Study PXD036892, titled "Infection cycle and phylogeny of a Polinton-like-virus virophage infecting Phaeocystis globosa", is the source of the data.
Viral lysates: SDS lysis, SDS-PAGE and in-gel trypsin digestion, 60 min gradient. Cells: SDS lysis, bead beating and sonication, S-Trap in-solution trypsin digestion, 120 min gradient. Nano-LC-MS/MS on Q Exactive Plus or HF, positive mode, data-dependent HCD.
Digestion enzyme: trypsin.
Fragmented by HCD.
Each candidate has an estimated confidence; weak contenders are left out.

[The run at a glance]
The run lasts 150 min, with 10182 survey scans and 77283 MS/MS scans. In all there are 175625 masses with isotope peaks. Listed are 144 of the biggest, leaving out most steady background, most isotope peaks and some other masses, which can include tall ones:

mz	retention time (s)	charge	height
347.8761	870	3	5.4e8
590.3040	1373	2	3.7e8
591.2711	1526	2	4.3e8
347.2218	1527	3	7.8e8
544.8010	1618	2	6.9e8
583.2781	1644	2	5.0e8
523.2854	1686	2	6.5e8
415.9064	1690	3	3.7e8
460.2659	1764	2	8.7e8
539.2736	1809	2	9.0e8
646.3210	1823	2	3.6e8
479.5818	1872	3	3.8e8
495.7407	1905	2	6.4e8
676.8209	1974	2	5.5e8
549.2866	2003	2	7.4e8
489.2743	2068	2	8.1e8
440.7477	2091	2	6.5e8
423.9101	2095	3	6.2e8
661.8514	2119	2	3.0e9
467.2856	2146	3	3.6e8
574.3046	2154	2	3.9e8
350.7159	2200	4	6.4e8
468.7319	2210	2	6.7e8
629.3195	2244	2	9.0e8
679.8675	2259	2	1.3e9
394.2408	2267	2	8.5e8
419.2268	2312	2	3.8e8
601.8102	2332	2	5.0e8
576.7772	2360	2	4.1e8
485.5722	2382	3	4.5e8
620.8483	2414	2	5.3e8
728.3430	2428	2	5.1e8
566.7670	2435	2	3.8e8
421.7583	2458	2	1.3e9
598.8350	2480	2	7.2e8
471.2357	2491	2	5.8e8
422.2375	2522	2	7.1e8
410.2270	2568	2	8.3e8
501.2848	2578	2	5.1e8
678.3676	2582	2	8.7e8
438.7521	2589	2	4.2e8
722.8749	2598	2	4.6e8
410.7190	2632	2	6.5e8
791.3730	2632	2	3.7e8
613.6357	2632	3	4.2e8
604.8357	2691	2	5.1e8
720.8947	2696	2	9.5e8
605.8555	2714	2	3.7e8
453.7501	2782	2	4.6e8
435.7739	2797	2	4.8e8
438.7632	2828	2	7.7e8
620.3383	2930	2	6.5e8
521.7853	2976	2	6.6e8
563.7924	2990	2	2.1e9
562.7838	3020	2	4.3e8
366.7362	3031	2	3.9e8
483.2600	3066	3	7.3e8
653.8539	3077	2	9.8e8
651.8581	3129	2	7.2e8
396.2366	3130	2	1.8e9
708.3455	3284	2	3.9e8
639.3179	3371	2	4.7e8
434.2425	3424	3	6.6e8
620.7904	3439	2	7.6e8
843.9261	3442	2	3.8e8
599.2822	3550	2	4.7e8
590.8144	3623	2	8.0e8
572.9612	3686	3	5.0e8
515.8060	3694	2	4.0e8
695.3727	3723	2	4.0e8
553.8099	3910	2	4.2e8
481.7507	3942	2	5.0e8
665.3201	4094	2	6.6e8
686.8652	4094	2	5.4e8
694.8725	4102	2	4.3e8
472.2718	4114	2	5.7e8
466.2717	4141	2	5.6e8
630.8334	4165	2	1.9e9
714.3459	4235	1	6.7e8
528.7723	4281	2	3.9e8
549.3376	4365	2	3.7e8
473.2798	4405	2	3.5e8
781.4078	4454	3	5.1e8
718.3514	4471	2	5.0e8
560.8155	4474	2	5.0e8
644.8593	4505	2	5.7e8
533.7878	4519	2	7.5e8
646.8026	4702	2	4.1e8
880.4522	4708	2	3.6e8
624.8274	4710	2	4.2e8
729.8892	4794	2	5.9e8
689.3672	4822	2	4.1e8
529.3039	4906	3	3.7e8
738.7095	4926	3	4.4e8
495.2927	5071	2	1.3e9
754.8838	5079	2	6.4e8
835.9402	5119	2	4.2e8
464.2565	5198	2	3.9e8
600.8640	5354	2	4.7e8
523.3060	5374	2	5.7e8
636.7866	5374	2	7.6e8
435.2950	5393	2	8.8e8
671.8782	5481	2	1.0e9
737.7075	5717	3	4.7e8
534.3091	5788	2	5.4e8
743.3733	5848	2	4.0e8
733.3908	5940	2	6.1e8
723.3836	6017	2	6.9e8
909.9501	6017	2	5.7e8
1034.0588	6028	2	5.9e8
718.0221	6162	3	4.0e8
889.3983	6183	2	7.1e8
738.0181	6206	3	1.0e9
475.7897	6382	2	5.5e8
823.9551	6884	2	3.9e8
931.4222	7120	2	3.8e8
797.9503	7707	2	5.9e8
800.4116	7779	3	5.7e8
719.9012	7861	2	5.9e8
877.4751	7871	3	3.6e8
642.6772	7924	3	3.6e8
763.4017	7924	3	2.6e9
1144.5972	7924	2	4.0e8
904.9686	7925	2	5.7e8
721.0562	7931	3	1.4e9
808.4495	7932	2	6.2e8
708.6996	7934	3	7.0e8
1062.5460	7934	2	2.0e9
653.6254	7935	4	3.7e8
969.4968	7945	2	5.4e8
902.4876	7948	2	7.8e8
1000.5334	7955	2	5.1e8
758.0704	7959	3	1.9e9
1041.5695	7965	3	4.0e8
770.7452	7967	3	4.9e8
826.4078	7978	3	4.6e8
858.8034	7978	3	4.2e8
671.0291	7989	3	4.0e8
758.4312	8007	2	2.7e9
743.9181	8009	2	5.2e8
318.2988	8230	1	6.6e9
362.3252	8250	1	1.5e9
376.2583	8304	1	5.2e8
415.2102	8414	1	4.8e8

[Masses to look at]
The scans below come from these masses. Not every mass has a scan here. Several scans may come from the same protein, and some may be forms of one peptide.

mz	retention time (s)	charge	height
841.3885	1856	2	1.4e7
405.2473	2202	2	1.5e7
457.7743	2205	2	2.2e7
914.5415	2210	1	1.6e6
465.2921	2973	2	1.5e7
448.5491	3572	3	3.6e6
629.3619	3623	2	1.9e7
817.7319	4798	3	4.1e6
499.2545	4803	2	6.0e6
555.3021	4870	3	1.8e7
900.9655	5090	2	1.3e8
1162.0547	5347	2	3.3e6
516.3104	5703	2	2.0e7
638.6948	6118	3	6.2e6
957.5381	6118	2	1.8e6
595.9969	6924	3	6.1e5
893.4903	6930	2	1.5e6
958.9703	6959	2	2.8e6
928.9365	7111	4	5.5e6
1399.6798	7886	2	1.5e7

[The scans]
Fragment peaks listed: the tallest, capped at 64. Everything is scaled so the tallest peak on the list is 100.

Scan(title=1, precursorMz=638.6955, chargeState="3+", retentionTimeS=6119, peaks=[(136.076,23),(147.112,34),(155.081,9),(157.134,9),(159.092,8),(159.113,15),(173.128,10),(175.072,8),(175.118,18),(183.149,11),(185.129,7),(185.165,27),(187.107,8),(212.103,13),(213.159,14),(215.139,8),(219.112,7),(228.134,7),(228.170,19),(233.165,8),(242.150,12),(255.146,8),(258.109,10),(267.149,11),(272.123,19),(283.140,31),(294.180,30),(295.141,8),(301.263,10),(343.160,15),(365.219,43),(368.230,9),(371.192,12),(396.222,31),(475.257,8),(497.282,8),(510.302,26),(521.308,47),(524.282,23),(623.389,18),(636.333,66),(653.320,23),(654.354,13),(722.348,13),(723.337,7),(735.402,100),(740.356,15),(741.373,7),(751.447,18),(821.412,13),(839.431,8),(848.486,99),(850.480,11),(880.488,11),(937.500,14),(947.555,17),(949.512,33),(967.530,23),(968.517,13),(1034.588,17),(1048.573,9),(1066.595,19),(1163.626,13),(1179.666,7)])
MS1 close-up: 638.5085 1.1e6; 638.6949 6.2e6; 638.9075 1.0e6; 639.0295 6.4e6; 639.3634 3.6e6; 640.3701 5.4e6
Matched peaks: 147.112 [y1] | 294.180 [y2] | 365.219 [y3] | 521.308 [y5] | 636.333 [y6] | 735.402 [y7] | 848.486 [y8] | 947.555 [y9] | 1034.588 [y10] | 1163.626 [y11] | 228.170 [b2] | 510.302 [b6] | 623.389 [b7] | 751.447 [b8] | 880.488 [b9] | 1066.595 [b11] | 1179.666 [b12] | 949.512 [b10-H2O] | 475.257 [b10-H2O^2] | 1048.573 [b11-H2O] | 155.081 [internal PG] | 157.134 [internal AL-CO] | 159.113 [internal SV-CO] | 185.129 [internal AL] | 185.165 [internal VL-CO] | 187.107 [internal SV] | 212.103 [internal PGG] | 213.159 [internal VL] | 219.112 [internal AF] | 228.134 [internal GVA] | 242.150 [internal LQ] | 258.109 [internal QE] | 272.123 [internal VDG] | 283.140 [internal PGGA] | 343.160 [internal DGVA] | 371.192 [internal LQE] | 396.222 [internal PGGAL] | 524.282 [internal PGGALQ]
Sequence: KVPGGALQESVLVDGVAFK, high, 99%

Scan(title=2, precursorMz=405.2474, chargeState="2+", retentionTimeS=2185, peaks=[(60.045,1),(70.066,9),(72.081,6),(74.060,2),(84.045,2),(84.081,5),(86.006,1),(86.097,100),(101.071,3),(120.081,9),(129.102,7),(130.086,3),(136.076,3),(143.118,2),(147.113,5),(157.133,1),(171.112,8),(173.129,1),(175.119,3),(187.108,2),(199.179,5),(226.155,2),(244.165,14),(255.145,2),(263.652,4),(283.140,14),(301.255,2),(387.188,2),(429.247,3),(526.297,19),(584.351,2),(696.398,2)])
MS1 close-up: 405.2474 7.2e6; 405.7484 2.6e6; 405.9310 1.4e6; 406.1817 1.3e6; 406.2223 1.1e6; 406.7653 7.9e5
Matched peaks: 147.113 [y1] | 244.165 [y2] | 429.247 [y4] | 526.297 [y5] | 263.652 [y5^2] | 696.398 [y7] | 171.112 [b2] | 129.102 [y1-H2O] | 130.086 [y1-NH3] | 226.155 [y2-H2O] | 143.118 [a2] | 283.140 [internal PGQ] | 70.066 [imm(P)] | 84.045 [imm(Q-NH3)] | 84.081 [imm(K-NH3)] | 86.097 [imm(L/I)] | 101.071 [imm(Q)]
Sequence: LGLPGQPK, high, 99%

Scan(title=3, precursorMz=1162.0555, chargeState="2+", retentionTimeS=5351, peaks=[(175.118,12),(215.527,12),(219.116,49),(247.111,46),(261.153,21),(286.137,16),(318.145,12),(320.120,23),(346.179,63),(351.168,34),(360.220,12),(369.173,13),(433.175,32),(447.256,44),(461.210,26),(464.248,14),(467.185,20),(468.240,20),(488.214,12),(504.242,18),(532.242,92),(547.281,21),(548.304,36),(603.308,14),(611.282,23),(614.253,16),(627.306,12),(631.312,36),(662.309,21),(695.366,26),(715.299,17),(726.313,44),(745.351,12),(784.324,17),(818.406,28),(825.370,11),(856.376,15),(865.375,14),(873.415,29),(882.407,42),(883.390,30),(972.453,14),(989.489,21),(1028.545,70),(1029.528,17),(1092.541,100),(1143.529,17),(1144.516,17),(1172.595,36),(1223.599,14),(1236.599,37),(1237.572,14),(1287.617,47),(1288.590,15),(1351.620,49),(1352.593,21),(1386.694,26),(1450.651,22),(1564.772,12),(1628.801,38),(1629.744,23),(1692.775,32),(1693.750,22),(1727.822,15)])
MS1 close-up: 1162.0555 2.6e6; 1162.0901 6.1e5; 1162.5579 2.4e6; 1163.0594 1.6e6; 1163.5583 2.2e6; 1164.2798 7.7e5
Matched peaks: 611.282 [y5] | 726.313 [y6] | 825.370 [y7] | 882.407 [y8] | 1092.541 [y10] | 1236.599 [y12] | 1351.620 [y13] | 1692.775 [y16] | 247.111 [b2] | 346.179 [b3] | 461.210 [b4] | 532.242 [b5] | 631.312 [b6] | 745.351 [b7] | 873.415 [b8] | 1144.516 [b11] | 318.145 [y3-NH3] | 865.375 [y8-NH3] | 856.376 [b8-NH3] | 219.116 [a2] | 286.137 [internal VDA]
Sequence: M(+15.99)VVDAVNQVDGSPLGVDM(+31.99)IGMK, medium, 65%; or M(+15.99)VVDAVNQVDGSPLGVDMIGM(+31.99)K, very low, 25%

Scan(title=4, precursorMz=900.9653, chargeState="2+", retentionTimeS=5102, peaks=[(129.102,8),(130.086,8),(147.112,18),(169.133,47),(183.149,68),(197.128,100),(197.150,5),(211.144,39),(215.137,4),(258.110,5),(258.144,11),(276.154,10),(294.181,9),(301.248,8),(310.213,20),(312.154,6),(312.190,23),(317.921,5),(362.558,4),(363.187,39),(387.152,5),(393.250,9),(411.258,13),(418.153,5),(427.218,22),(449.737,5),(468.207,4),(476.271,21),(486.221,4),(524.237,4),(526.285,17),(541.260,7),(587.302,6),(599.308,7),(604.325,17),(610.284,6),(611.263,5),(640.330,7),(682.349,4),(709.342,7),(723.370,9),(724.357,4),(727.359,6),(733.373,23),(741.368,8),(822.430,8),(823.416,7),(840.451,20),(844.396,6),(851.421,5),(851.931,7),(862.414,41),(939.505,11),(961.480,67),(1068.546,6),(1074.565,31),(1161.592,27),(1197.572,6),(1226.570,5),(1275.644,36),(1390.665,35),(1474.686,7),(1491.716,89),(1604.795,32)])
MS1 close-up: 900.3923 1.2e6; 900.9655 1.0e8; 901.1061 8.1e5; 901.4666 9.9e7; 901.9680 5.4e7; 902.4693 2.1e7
Matched peaks: none made
Sequence: no confident match

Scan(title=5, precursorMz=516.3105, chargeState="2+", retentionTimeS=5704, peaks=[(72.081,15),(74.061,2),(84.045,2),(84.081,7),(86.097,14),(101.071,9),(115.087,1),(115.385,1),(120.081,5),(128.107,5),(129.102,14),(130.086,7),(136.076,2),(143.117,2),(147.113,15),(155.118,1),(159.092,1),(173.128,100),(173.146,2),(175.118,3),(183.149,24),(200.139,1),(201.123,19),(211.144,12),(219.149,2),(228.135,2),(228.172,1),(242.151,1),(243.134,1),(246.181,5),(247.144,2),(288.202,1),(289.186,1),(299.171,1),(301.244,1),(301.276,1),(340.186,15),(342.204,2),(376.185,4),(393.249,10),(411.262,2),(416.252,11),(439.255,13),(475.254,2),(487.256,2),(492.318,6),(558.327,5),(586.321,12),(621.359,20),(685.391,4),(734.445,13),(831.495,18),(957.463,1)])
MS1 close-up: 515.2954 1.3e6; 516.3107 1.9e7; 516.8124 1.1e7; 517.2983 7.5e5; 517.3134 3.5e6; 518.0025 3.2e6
Matched peaks: 147.113 [y1] | 246.181 [y2] | 393.249 [y3] | 492.318 [y4] | 621.359 [y5] | 734.445 [y6] | 831.495 [y7] | 416.252 [y7^2] | 201.123 [b2] | 411.262 [b4] | 129.102 [y1-H2O] | 130.086 [y1-NH3] | 228.172 [y2-H2O] | 74.061 [a1] | 173.128 [a2] | 183.149 [internal PL-CO] | 211.144 [internal PL] | 219.149 [internal VF-CO] | 243.134 [internal LE] | 247.144 [internal VF] | 340.186 [internal PLE] | 342.204 [internal LEV] | 376.185 [internal EVF] | 439.255 [internal VPLE] | 475.254 [internal EVFV] | 586.321 [internal PLEVF] | 685.391 [internal PLEVFV] | 72.081 [imm(V)] | 84.045 [imm(E-H2O)] | 84.081 [imm(K-NH3)] | 86.097 [imm(L/I)] | 120.081 [imm(F)]
Sequence: TVPLEVFVK, high, 99%

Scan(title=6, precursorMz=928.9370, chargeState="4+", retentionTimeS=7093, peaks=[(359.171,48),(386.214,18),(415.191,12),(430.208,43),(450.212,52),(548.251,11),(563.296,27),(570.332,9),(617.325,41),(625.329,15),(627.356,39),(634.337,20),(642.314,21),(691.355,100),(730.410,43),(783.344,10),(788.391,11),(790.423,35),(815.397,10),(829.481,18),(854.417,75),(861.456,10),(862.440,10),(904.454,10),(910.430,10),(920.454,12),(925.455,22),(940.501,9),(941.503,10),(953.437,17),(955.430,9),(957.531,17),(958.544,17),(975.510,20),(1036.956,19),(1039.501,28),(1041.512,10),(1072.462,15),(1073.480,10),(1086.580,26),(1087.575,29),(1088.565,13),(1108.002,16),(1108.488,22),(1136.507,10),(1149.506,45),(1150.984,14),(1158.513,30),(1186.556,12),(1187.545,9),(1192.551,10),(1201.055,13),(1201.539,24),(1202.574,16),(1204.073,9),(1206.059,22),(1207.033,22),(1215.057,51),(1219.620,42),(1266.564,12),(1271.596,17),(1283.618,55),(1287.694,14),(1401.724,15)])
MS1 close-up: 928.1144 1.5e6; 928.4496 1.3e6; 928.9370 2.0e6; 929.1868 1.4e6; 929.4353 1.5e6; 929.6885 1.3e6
Matched peaks: none made
Sequence: no peptide assigned

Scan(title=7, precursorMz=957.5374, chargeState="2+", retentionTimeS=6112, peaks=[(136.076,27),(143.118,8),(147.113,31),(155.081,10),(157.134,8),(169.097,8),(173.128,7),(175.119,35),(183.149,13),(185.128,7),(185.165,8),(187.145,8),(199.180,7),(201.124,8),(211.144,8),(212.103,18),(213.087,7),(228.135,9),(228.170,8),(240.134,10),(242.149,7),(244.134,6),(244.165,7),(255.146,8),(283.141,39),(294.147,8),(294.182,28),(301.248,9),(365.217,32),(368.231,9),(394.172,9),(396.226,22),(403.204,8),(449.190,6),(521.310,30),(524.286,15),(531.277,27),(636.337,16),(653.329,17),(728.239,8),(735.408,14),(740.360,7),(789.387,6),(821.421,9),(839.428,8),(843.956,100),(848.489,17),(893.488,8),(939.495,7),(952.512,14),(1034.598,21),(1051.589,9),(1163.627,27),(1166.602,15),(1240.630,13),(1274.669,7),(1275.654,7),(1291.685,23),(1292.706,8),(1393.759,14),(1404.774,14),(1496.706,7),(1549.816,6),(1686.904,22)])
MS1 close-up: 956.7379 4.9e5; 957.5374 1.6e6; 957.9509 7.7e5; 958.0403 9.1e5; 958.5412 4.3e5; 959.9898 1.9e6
The same neutral mass as scan 1, in a different charge state and at about the same time. Recurring here: scan 1's y2, y3, y5, y6, y7, y8, y10 and y11.
Matched peaks: 147.113 [y1] | 294.182 [y2] | 365.217 [y3] | 521.310 [y5] | 636.337 [y6] | 735.408 [y7] | 848.489 [y8] | 1034.598 [y10] | 1163.627 [y11] | 1291.685 [y12] | 1404.774 [y13] | 1686.904 [y17] | 843.956 [y17^2] | 893.488 [y18^2] | 228.170 [b2] | 1393.759 [b14] | 1274.669 [y12-NH3] | 211.144 [b2-NH3] | 155.081 [internal PG] | 157.134 [internal AL-CO] | 185.128 [internal AL] | 212.103 [internal PGG] | 228.135 [internal GVA] | 242.149 [internal LQ] | 283.141 [internal PGGA] | 396.226 [internal PGGAL] | 524.286 [internal PGGALQ]
Sequence: KVPGGALQESVLVDGVAFK, high, 99%

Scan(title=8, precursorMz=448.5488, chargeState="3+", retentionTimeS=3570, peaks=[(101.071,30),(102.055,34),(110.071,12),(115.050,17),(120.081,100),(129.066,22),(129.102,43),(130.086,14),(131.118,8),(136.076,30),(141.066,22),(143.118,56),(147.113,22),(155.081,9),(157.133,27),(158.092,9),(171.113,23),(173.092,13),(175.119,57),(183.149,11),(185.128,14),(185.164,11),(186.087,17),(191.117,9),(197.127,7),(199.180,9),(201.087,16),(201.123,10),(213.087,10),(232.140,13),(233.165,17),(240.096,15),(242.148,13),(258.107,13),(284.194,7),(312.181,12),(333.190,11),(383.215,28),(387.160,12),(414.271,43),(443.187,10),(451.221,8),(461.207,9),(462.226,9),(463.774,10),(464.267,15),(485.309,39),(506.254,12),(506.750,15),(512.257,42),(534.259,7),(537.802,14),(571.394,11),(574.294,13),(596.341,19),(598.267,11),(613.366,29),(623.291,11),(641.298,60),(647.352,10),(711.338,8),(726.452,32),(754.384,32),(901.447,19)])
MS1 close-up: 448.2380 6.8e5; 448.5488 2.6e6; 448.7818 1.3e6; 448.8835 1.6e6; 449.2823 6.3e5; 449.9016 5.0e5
Matched peaks: 175.119 [y1] | 312.181 [y2] | 383.215 [y3] | 512.257 [y4] | 641.298 [y5] | 754.384 [y6] | 901.447 [y7] | 115.050 [b2] | 186.087 [b3] | 443.187 [b5] | 623.291 [y5-H2O] | 506.254 [y8-H2O^2] | 506.750 [y8-NH3^2] | 158.092 [a3] | 240.096 [internal GAE-H2O] | 258.107 [internal GAE] | 101.071 [imm(Q)] | 102.055 [imm(E)] | 110.071 [imm(H)] | 120.081 [imm(F)]
Sequence: GGAEQFLEEAHR, high, 99%

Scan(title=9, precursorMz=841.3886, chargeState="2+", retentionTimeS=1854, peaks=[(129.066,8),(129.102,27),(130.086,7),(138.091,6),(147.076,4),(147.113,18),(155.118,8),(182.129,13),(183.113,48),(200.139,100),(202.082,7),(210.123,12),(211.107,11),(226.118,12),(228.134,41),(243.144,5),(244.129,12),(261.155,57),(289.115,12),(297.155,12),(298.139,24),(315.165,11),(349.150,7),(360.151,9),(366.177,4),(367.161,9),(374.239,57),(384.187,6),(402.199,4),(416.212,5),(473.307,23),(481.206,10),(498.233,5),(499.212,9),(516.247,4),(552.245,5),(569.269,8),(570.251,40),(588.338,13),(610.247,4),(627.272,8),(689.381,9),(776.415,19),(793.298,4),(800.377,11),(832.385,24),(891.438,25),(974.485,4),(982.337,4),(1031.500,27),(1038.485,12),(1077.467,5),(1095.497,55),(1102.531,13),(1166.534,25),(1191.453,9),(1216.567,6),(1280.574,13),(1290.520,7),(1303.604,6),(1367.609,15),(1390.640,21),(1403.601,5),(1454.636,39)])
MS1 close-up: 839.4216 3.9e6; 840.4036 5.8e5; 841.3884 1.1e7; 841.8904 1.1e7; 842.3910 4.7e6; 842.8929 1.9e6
Matched peaks: 147.113 [y1] | 261.155 [y2] | 374.239 [y3] | 473.307 [y4] | 588.338 [y5] | 689.381 [y6] | 776.415 [y7] | 891.438 [y8] | 1367.609 [y13] | 1454.636 [y14] | 228.134 [b2] | 315.165 [b3] | 129.102 [y1-H2O] | 130.086 [y1-NH3] | 243.144 [y2-H2O] | 244.129 [y2-NH3] | 210.123 [b2-H2O] | 211.107 [b2-NH3] | 297.155 [b3-H2O] | 298.139 [b3-NH3] | 1191.453 [b12-H2O] | 1290.520 [b13-H2O] | 1403.601 [b14-H2O] | 200.139 [a2] | 832.385 [parent-H2O^2] | 129.066 [internal AG]
Sequence: QVSANAGM(+31.99)DSTDVLNK, fairly high, 85%

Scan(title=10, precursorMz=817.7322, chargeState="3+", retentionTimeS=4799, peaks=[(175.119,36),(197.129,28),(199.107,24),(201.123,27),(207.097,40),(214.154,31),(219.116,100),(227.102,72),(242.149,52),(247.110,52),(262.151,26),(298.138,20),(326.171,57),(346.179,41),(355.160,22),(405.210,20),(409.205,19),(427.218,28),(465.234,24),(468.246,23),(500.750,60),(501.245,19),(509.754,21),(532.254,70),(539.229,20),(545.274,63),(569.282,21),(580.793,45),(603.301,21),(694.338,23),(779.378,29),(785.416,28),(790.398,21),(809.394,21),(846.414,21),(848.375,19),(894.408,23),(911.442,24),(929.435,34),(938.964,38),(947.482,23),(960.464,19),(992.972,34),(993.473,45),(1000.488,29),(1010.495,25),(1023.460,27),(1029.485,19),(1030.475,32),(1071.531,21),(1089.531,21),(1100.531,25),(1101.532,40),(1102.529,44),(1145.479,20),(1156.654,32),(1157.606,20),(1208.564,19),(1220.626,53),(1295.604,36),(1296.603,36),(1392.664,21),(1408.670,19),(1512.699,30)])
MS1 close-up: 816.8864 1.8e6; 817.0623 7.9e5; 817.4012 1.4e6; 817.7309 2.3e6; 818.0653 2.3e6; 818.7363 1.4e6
Matched peaks: none made
Sequence: not identified

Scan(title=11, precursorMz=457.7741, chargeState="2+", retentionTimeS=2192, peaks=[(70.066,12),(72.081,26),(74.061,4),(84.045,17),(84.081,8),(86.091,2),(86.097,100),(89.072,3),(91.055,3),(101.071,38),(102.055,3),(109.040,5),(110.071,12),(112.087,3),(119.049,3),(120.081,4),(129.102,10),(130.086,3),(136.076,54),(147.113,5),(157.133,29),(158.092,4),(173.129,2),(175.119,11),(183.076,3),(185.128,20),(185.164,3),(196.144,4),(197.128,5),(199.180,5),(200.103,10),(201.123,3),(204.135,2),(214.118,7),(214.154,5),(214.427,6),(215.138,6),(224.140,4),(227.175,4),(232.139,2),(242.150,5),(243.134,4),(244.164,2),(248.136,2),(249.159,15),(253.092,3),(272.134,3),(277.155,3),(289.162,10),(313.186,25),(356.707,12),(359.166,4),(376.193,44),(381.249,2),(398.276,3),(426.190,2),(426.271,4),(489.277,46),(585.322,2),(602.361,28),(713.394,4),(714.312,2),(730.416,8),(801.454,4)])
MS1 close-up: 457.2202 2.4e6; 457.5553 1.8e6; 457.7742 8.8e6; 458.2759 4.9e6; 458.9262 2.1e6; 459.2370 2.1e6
Matched peaks: 175.119 [y1] | 232.139 [y2] | 289.162 [y3] | 376.193 [y4] | 489.277 [y5] | 602.361 [y6] | 730.416 [y7] | 801.454 [y8] | 185.128 [b2] | 313.186 [b3] | 426.271 [b4] | 158.092 [y1-NH3] | 272.134 [y3-NH3] | 359.166 [y4-NH3] | 713.394 [y7-NH3] | 356.707 [y7-H2O^2] | 157.133 [a2] | 398.276 [a4] | 173.129 [internal IS-CO] | 199.180 [internal LI-CO] | 200.103 [internal AQ] | 201.123 [internal IS] | 214.154 [internal QL-CO] | 227.175 [internal LI] | 242.150 [internal QL] | 84.045 [imm(Q-NH3)] | 86.097 [imm(L/I)] | 101.071 [imm(Q)] | 112.087 [imm(R-NH3)]
Sequence: LAQLISGGR, high, 99%

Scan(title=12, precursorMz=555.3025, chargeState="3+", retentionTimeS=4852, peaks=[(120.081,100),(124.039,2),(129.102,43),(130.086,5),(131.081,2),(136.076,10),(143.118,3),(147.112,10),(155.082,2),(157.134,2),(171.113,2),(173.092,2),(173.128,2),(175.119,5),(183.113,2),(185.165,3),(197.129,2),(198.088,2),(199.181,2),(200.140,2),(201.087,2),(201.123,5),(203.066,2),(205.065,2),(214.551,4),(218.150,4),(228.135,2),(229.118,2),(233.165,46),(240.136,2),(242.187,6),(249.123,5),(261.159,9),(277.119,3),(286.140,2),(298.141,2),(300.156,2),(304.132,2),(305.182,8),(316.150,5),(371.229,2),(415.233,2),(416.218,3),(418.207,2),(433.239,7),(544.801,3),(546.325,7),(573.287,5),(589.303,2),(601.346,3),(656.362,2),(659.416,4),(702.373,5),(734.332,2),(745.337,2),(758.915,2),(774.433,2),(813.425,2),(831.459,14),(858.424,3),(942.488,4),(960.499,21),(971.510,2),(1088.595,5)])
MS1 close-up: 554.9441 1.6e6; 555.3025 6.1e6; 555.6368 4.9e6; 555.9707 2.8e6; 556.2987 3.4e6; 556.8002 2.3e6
Matched peaks: 147.112 [y1] | 218.150 [y2] | 305.182 [y3] | 433.239 [y4] | 546.325 [y5] | 659.416 [y6] | 774.433 [y7] | 831.459 [y8] | 960.499 [y9] | 1088.595 [y10] | 544.801 [y10^2] | 601.346 [y11^2] | 702.373 [y13^2] | 758.915 [y14^2] | 261.159 [b2] | 129.102 [y1-H2O] | 130.086 [y1-NH3] | 200.140 [y2-H2O] | 201.123 [y2-NH3] | 415.233 [y4-H2O] | 416.218 [y4-NH3] | 942.488 [y9-H2O] | 233.165 [a2] | 203.066 [internal SD] | 229.118 [internal DL] | 242.187 [internal LK] | 286.140 [internal GDI] | 298.141 [internal LSD-H2O] | 316.150 [internal LSD] | 371.229 [internal LKE] | 120.081 [imm(F)]
Sequence: FLSDLKEGDIIQSAK, high, 99%

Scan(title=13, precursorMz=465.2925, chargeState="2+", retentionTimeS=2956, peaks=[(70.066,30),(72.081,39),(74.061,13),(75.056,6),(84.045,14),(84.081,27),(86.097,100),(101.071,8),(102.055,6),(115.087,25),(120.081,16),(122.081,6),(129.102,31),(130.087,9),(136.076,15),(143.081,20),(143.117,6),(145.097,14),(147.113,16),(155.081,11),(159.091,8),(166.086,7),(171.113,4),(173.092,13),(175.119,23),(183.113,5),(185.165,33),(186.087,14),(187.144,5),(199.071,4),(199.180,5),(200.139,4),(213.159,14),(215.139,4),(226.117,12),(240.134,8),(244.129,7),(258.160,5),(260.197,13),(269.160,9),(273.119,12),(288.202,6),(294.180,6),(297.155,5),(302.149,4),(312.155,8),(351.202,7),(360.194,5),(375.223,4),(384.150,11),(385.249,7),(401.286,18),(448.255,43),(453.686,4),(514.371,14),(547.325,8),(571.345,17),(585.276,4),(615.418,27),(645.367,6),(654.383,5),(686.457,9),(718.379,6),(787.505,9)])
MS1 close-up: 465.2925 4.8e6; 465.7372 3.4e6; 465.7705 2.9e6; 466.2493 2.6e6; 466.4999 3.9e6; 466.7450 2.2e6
Matched peaks: 175.119 [y1] | 288.202 [y2] | 401.286 [y3] | 514.371 [y4] | 615.418 [y5] | 686.457 [y6] | 787.505 [y7] | 143.081 [b2] | 244.129 [b3] | 385.249 [y7-H2O^2] | 226.117 [b3-H2O] | 297.155 [b4-H2O] | 115.087 [a2] | 74.061 [imm(T)] | 86.097 [imm(L/I)]
Sequence: AATATIILR, high, 99%

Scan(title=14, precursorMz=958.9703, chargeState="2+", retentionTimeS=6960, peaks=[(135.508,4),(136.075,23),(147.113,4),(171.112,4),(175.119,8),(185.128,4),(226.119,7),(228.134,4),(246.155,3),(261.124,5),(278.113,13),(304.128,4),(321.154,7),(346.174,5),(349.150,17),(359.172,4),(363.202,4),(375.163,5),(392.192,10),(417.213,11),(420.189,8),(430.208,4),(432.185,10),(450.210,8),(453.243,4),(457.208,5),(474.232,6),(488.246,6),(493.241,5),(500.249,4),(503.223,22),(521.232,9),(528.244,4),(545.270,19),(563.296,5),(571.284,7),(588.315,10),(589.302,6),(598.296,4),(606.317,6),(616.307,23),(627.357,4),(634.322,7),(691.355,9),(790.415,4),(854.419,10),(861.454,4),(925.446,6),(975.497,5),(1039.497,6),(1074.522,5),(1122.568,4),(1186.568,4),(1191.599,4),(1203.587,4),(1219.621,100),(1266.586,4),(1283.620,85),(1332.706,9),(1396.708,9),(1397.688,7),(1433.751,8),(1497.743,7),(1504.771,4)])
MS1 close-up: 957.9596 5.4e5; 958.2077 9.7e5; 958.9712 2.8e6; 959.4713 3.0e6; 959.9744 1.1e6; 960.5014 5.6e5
Matched peaks: 175.119 [y1] | 246.155 [y2] | 450.210 [y4] | 563.296 [y5] | 691.355 [y7] | 854.419 [y8] | 925.446 [y9] | 1039.497 [y10] | 1186.568 [y11] | 1396.708 [y13] | 1497.743 [y14] | 278.113 [b3] | 349.150 [b4] | 420.189 [b5] | 521.232 [b6] | 634.322 [b7] | 1283.620 [b13] | 627.357 [y7-CH4SO] | 790.415 [y8-CH4SO] | 861.454 [y9-CH4SO] | 975.497 [y10-CH4SO] | 1122.568 [y11-CH4SO] | 1219.621 [y12-CH4SO] | 1332.706 [y13-CH4SO] | 1433.751 [y14-CH4SO] | 503.223 [b6-H2O] | 616.307 [b7-H2O] | 1266.586 [b13-NH3] | 321.154 [a4] | 392.192 [a5] | 493.241 [a6] | 171.112 [internal LG] | 185.128 [internal AL] | 359.172 [internal PFN] | 430.208 [internal PFNA] | 136.075 [imm(Y)]
Sequence: GGYAATLPFNAYGALGM(+15.99)AR, high, 99%

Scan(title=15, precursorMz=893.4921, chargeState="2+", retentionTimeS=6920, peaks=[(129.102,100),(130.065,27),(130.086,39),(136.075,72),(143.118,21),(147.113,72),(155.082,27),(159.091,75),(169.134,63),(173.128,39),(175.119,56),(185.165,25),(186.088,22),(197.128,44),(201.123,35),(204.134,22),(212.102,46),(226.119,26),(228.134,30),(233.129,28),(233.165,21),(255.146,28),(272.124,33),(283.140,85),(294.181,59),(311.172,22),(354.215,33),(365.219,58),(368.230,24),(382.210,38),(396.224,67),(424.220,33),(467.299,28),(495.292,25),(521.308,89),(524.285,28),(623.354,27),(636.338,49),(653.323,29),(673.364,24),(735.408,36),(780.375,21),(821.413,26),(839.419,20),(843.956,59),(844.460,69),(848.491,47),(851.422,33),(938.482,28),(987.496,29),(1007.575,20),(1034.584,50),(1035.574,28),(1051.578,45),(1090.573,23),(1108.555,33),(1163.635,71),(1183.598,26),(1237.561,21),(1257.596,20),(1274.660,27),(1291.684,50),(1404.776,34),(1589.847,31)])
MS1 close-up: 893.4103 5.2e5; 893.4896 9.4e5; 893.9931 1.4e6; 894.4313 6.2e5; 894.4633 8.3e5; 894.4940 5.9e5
Against scan 7, this peptide measures about 128.09 Da lighter. The peaks in common include that scan's y6, y7, y8, y10, y11, y12, y13 and y17^2.
Matched peaks: 147.113 [y1] | 294.181 [y2] | 365.219 [y3] | 521.308 [y5] | 636.338 [y6] | 735.408 [y7] | 848.491 [y8] | 1034.584 [y10] | 1163.635 [y11] | 1291.684 [y12] | 1404.776 [y13] | 1589.847 [y16] | 843.956 [y17^2] | 197.128 [b2] | 311.172 [b4] | 382.210 [b5] | 495.292 [b6] | 623.354 [b7] | 839.419 [b9] | 938.482 [b10] | 1051.578 [b11] | 129.102 [y1-H2O] | 130.086 [y1-NH3] | 1274.660 [y12-NH3] | 821.413 [b9-H2O] | 169.134 [a2] | 354.215 [a5] | 467.299 [a6] | 155.082 [internal PG] | 186.088 [internal GGA] | 212.102 [internal PGG] | 228.134 [internal GVA] | 272.124 [internal VDG] | 283.140 [internal PGGA] | 396.224 [internal PGGAL] | 524.285 [internal PGGALQ] | 844.460 [y17^2+i]
Sequence: VPGGALQESVLVDGVAFK, high, 99%

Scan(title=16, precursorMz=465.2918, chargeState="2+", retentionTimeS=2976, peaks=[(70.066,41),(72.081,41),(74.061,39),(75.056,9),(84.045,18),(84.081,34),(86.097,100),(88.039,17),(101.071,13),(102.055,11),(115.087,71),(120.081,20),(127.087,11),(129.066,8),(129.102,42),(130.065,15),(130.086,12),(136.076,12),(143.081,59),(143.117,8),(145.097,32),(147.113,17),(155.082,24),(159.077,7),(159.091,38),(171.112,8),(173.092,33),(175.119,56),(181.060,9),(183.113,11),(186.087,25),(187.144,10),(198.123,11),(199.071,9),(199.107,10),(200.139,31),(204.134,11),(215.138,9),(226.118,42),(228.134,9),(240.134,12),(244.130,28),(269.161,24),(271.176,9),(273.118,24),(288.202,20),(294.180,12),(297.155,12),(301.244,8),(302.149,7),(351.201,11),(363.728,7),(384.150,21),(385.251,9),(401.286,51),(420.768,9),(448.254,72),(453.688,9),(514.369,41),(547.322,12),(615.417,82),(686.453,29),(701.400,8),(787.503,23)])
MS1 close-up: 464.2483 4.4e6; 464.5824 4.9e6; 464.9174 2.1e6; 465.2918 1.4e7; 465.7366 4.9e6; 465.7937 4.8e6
The same precursor as scan 13 and at about the same time. Recurring here: scan 13's b3, y1, y2, y3, y4, y5, y6 and y7.
Matched peaks: 175.119 [y1] | 288.202 [y2] | 401.286 [y3] | 514.369 [y4] | 615.417 [y5] | 686.453 [y6] | 787.503 [y7] | 143.081 [b2] | 244.130 [b3] | 271.176 [y2-NH3] | 385.251 [y7-H2O^2] | 420.768 [y8-H2O^2] | 226.118 [b3-H2O] | 297.155 [b4-H2O] | 115.087 [a2] | 145.097 [internal AT-CO] | 155.082 [internal AT-H2O] | 173.092 [internal AT] | 187.144 [internal TI-CO] | 215.138 [internal TI] | 74.061 [imm(T)] | 86.097 [imm(L/I)]
Sequence: AATATIILR, high, 99%

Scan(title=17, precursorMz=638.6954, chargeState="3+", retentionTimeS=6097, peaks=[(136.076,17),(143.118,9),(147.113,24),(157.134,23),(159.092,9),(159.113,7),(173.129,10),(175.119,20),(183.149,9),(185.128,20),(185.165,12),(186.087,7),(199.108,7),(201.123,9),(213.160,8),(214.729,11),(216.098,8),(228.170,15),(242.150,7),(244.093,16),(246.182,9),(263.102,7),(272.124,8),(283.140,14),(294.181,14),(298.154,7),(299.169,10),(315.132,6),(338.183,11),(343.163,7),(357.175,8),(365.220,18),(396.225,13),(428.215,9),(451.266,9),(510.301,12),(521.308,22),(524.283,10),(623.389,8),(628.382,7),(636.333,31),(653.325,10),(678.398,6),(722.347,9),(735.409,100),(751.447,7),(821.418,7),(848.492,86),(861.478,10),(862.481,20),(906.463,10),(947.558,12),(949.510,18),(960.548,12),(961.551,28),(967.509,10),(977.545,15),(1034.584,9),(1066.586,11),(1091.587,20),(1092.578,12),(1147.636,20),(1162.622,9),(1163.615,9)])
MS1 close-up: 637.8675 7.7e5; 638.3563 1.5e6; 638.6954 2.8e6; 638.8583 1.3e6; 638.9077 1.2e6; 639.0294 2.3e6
The same precursor as scan 1 and at about the same time. Recurring here: scan 1's y3, y5, y6, y7, y8, y9, y10 and y11.
Matched peaks: 147.113 [y1] | 294.181 [y2] | 365.220 [y3] | 521.308 [y5] | 636.333 [y6] | 735.409 [y7] | 848.492 [y8] | 947.558 [y9] | 1034.584 [y10] | 1163.615 [y11] | 228.170 [b2] | 510.301 [b6] | 623.389 [b7] | 751.447 [b8] | 967.509 [b10] | 1066.586 [b11] | 862.481 [b9-H2O] | 949.510 [b10-H2O] | 157.134 [internal AL-CO] | 185.128 [internal AL] | 185.165 [internal VL-CO] | 186.087 [internal GGA] | 213.160 [internal VL] | 242.150 [internal LQ] | 272.124 [internal VDG] | 283.140 [internal PGGA] | 299.169 [internal GGAL] | 343.163 [internal DGVA] | 396.225 [internal PGGAL] | 524.283 [internal PGGALQ]
Sequence: KVPGGALQESVLVDGVAFK, high, 99%

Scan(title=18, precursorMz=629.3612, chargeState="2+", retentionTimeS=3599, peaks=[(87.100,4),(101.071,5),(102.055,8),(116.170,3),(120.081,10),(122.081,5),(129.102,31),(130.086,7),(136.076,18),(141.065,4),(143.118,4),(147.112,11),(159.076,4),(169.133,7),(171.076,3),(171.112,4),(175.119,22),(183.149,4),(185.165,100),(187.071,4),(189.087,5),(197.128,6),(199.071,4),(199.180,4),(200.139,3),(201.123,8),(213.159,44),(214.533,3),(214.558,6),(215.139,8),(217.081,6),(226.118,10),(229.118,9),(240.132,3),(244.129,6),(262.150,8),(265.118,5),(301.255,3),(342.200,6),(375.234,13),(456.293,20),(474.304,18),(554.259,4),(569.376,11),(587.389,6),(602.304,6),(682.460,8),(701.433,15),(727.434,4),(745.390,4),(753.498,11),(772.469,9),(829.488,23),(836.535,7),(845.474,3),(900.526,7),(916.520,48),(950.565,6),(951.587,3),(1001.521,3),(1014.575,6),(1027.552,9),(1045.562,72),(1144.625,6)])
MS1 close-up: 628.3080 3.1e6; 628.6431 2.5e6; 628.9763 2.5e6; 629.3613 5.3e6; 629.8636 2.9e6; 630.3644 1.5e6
Matched peaks: none made
Sequence: unassigned

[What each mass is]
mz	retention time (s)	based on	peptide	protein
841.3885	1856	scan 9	QVSANAGM(+31.99)DSTDVLNK	T-complex protein 1 subunit eta (A0A7S0EGC6)
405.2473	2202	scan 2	LGLPGQPK	peptidylprolyl isomerase (A0A7S0EE94)
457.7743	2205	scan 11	LAQLISGGR	peptidylprolyl isomerase (A0A7S0EE94)
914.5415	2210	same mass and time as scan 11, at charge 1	LAQLISGGR	peptidylprolyl isomerase (A0A7S0EE94)
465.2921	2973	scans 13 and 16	AATATIILR	T-complex protein 1 subunit eta (A0A7S0EGC6)
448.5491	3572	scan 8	GGAEQFLEEAHR	T-complex protein 1 subunit eta (A0A7S0EGC6)
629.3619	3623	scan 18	not assigned	-
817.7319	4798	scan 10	not assigned	-
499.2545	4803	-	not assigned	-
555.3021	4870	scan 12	FLSDLKEGDIIQSAK	peptidylprolyl isomerase (A0A7S0EE94)
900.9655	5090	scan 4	not assigned	-
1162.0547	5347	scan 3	M(+15.99)VVDAVNQVDGSPLGVDM(+31.99)IGMK (site uncertain)	T-complex protein 1 subunit eta (A0A7S0EGC6)
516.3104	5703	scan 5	TVPLEVFVK	peptidylprolyl isomerase (A0A7S0EE94)
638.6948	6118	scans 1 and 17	KVPGGALQESVLVDGVAFK	T-complex protein 1 subunit eta (A0A7S0EGC6)
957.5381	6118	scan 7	KVPGGALQESVLVDGVAFK	T-complex protein 1 subunit eta (A0A7S0EGC6)
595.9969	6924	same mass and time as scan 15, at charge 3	VPGGALQESVLVDGVAFK	T-complex protein 1 subunit eta (A0A7S0EGC6)
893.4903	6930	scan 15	VPGGALQESVLVDGVAFK	T-complex protein 1 subunit eta (A0A7S0EGC6)
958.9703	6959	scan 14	GGYAATLPFNAYGALGM(+15.99)AR	peptidylprolyl isomerase (A0A7S0EE94)
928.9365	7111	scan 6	not assigned	-
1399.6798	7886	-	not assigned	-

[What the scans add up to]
- Scans 1, 3, 7, 8, 9, 13, 15, 16 and 17: 6 peptides of T-complex protein 1 subunit eta (PANT1444_LOCUS7089, A0A7S0EGC6, Phaeocystis antarctica). These scans cover residues 203-243, 393-413 and 474-489 of its 587 residues.
- Scans 2, 5, 11, 12 and 14: 5 peptides of peptidylprolyl isomerase (PANT1444_LOCUS7498, A0A7S0EE94, Phaeocystis antarctica). These scans cover residues 86-93, 161-169, 308-316, 333-351 and 396-410 of its 422 residues.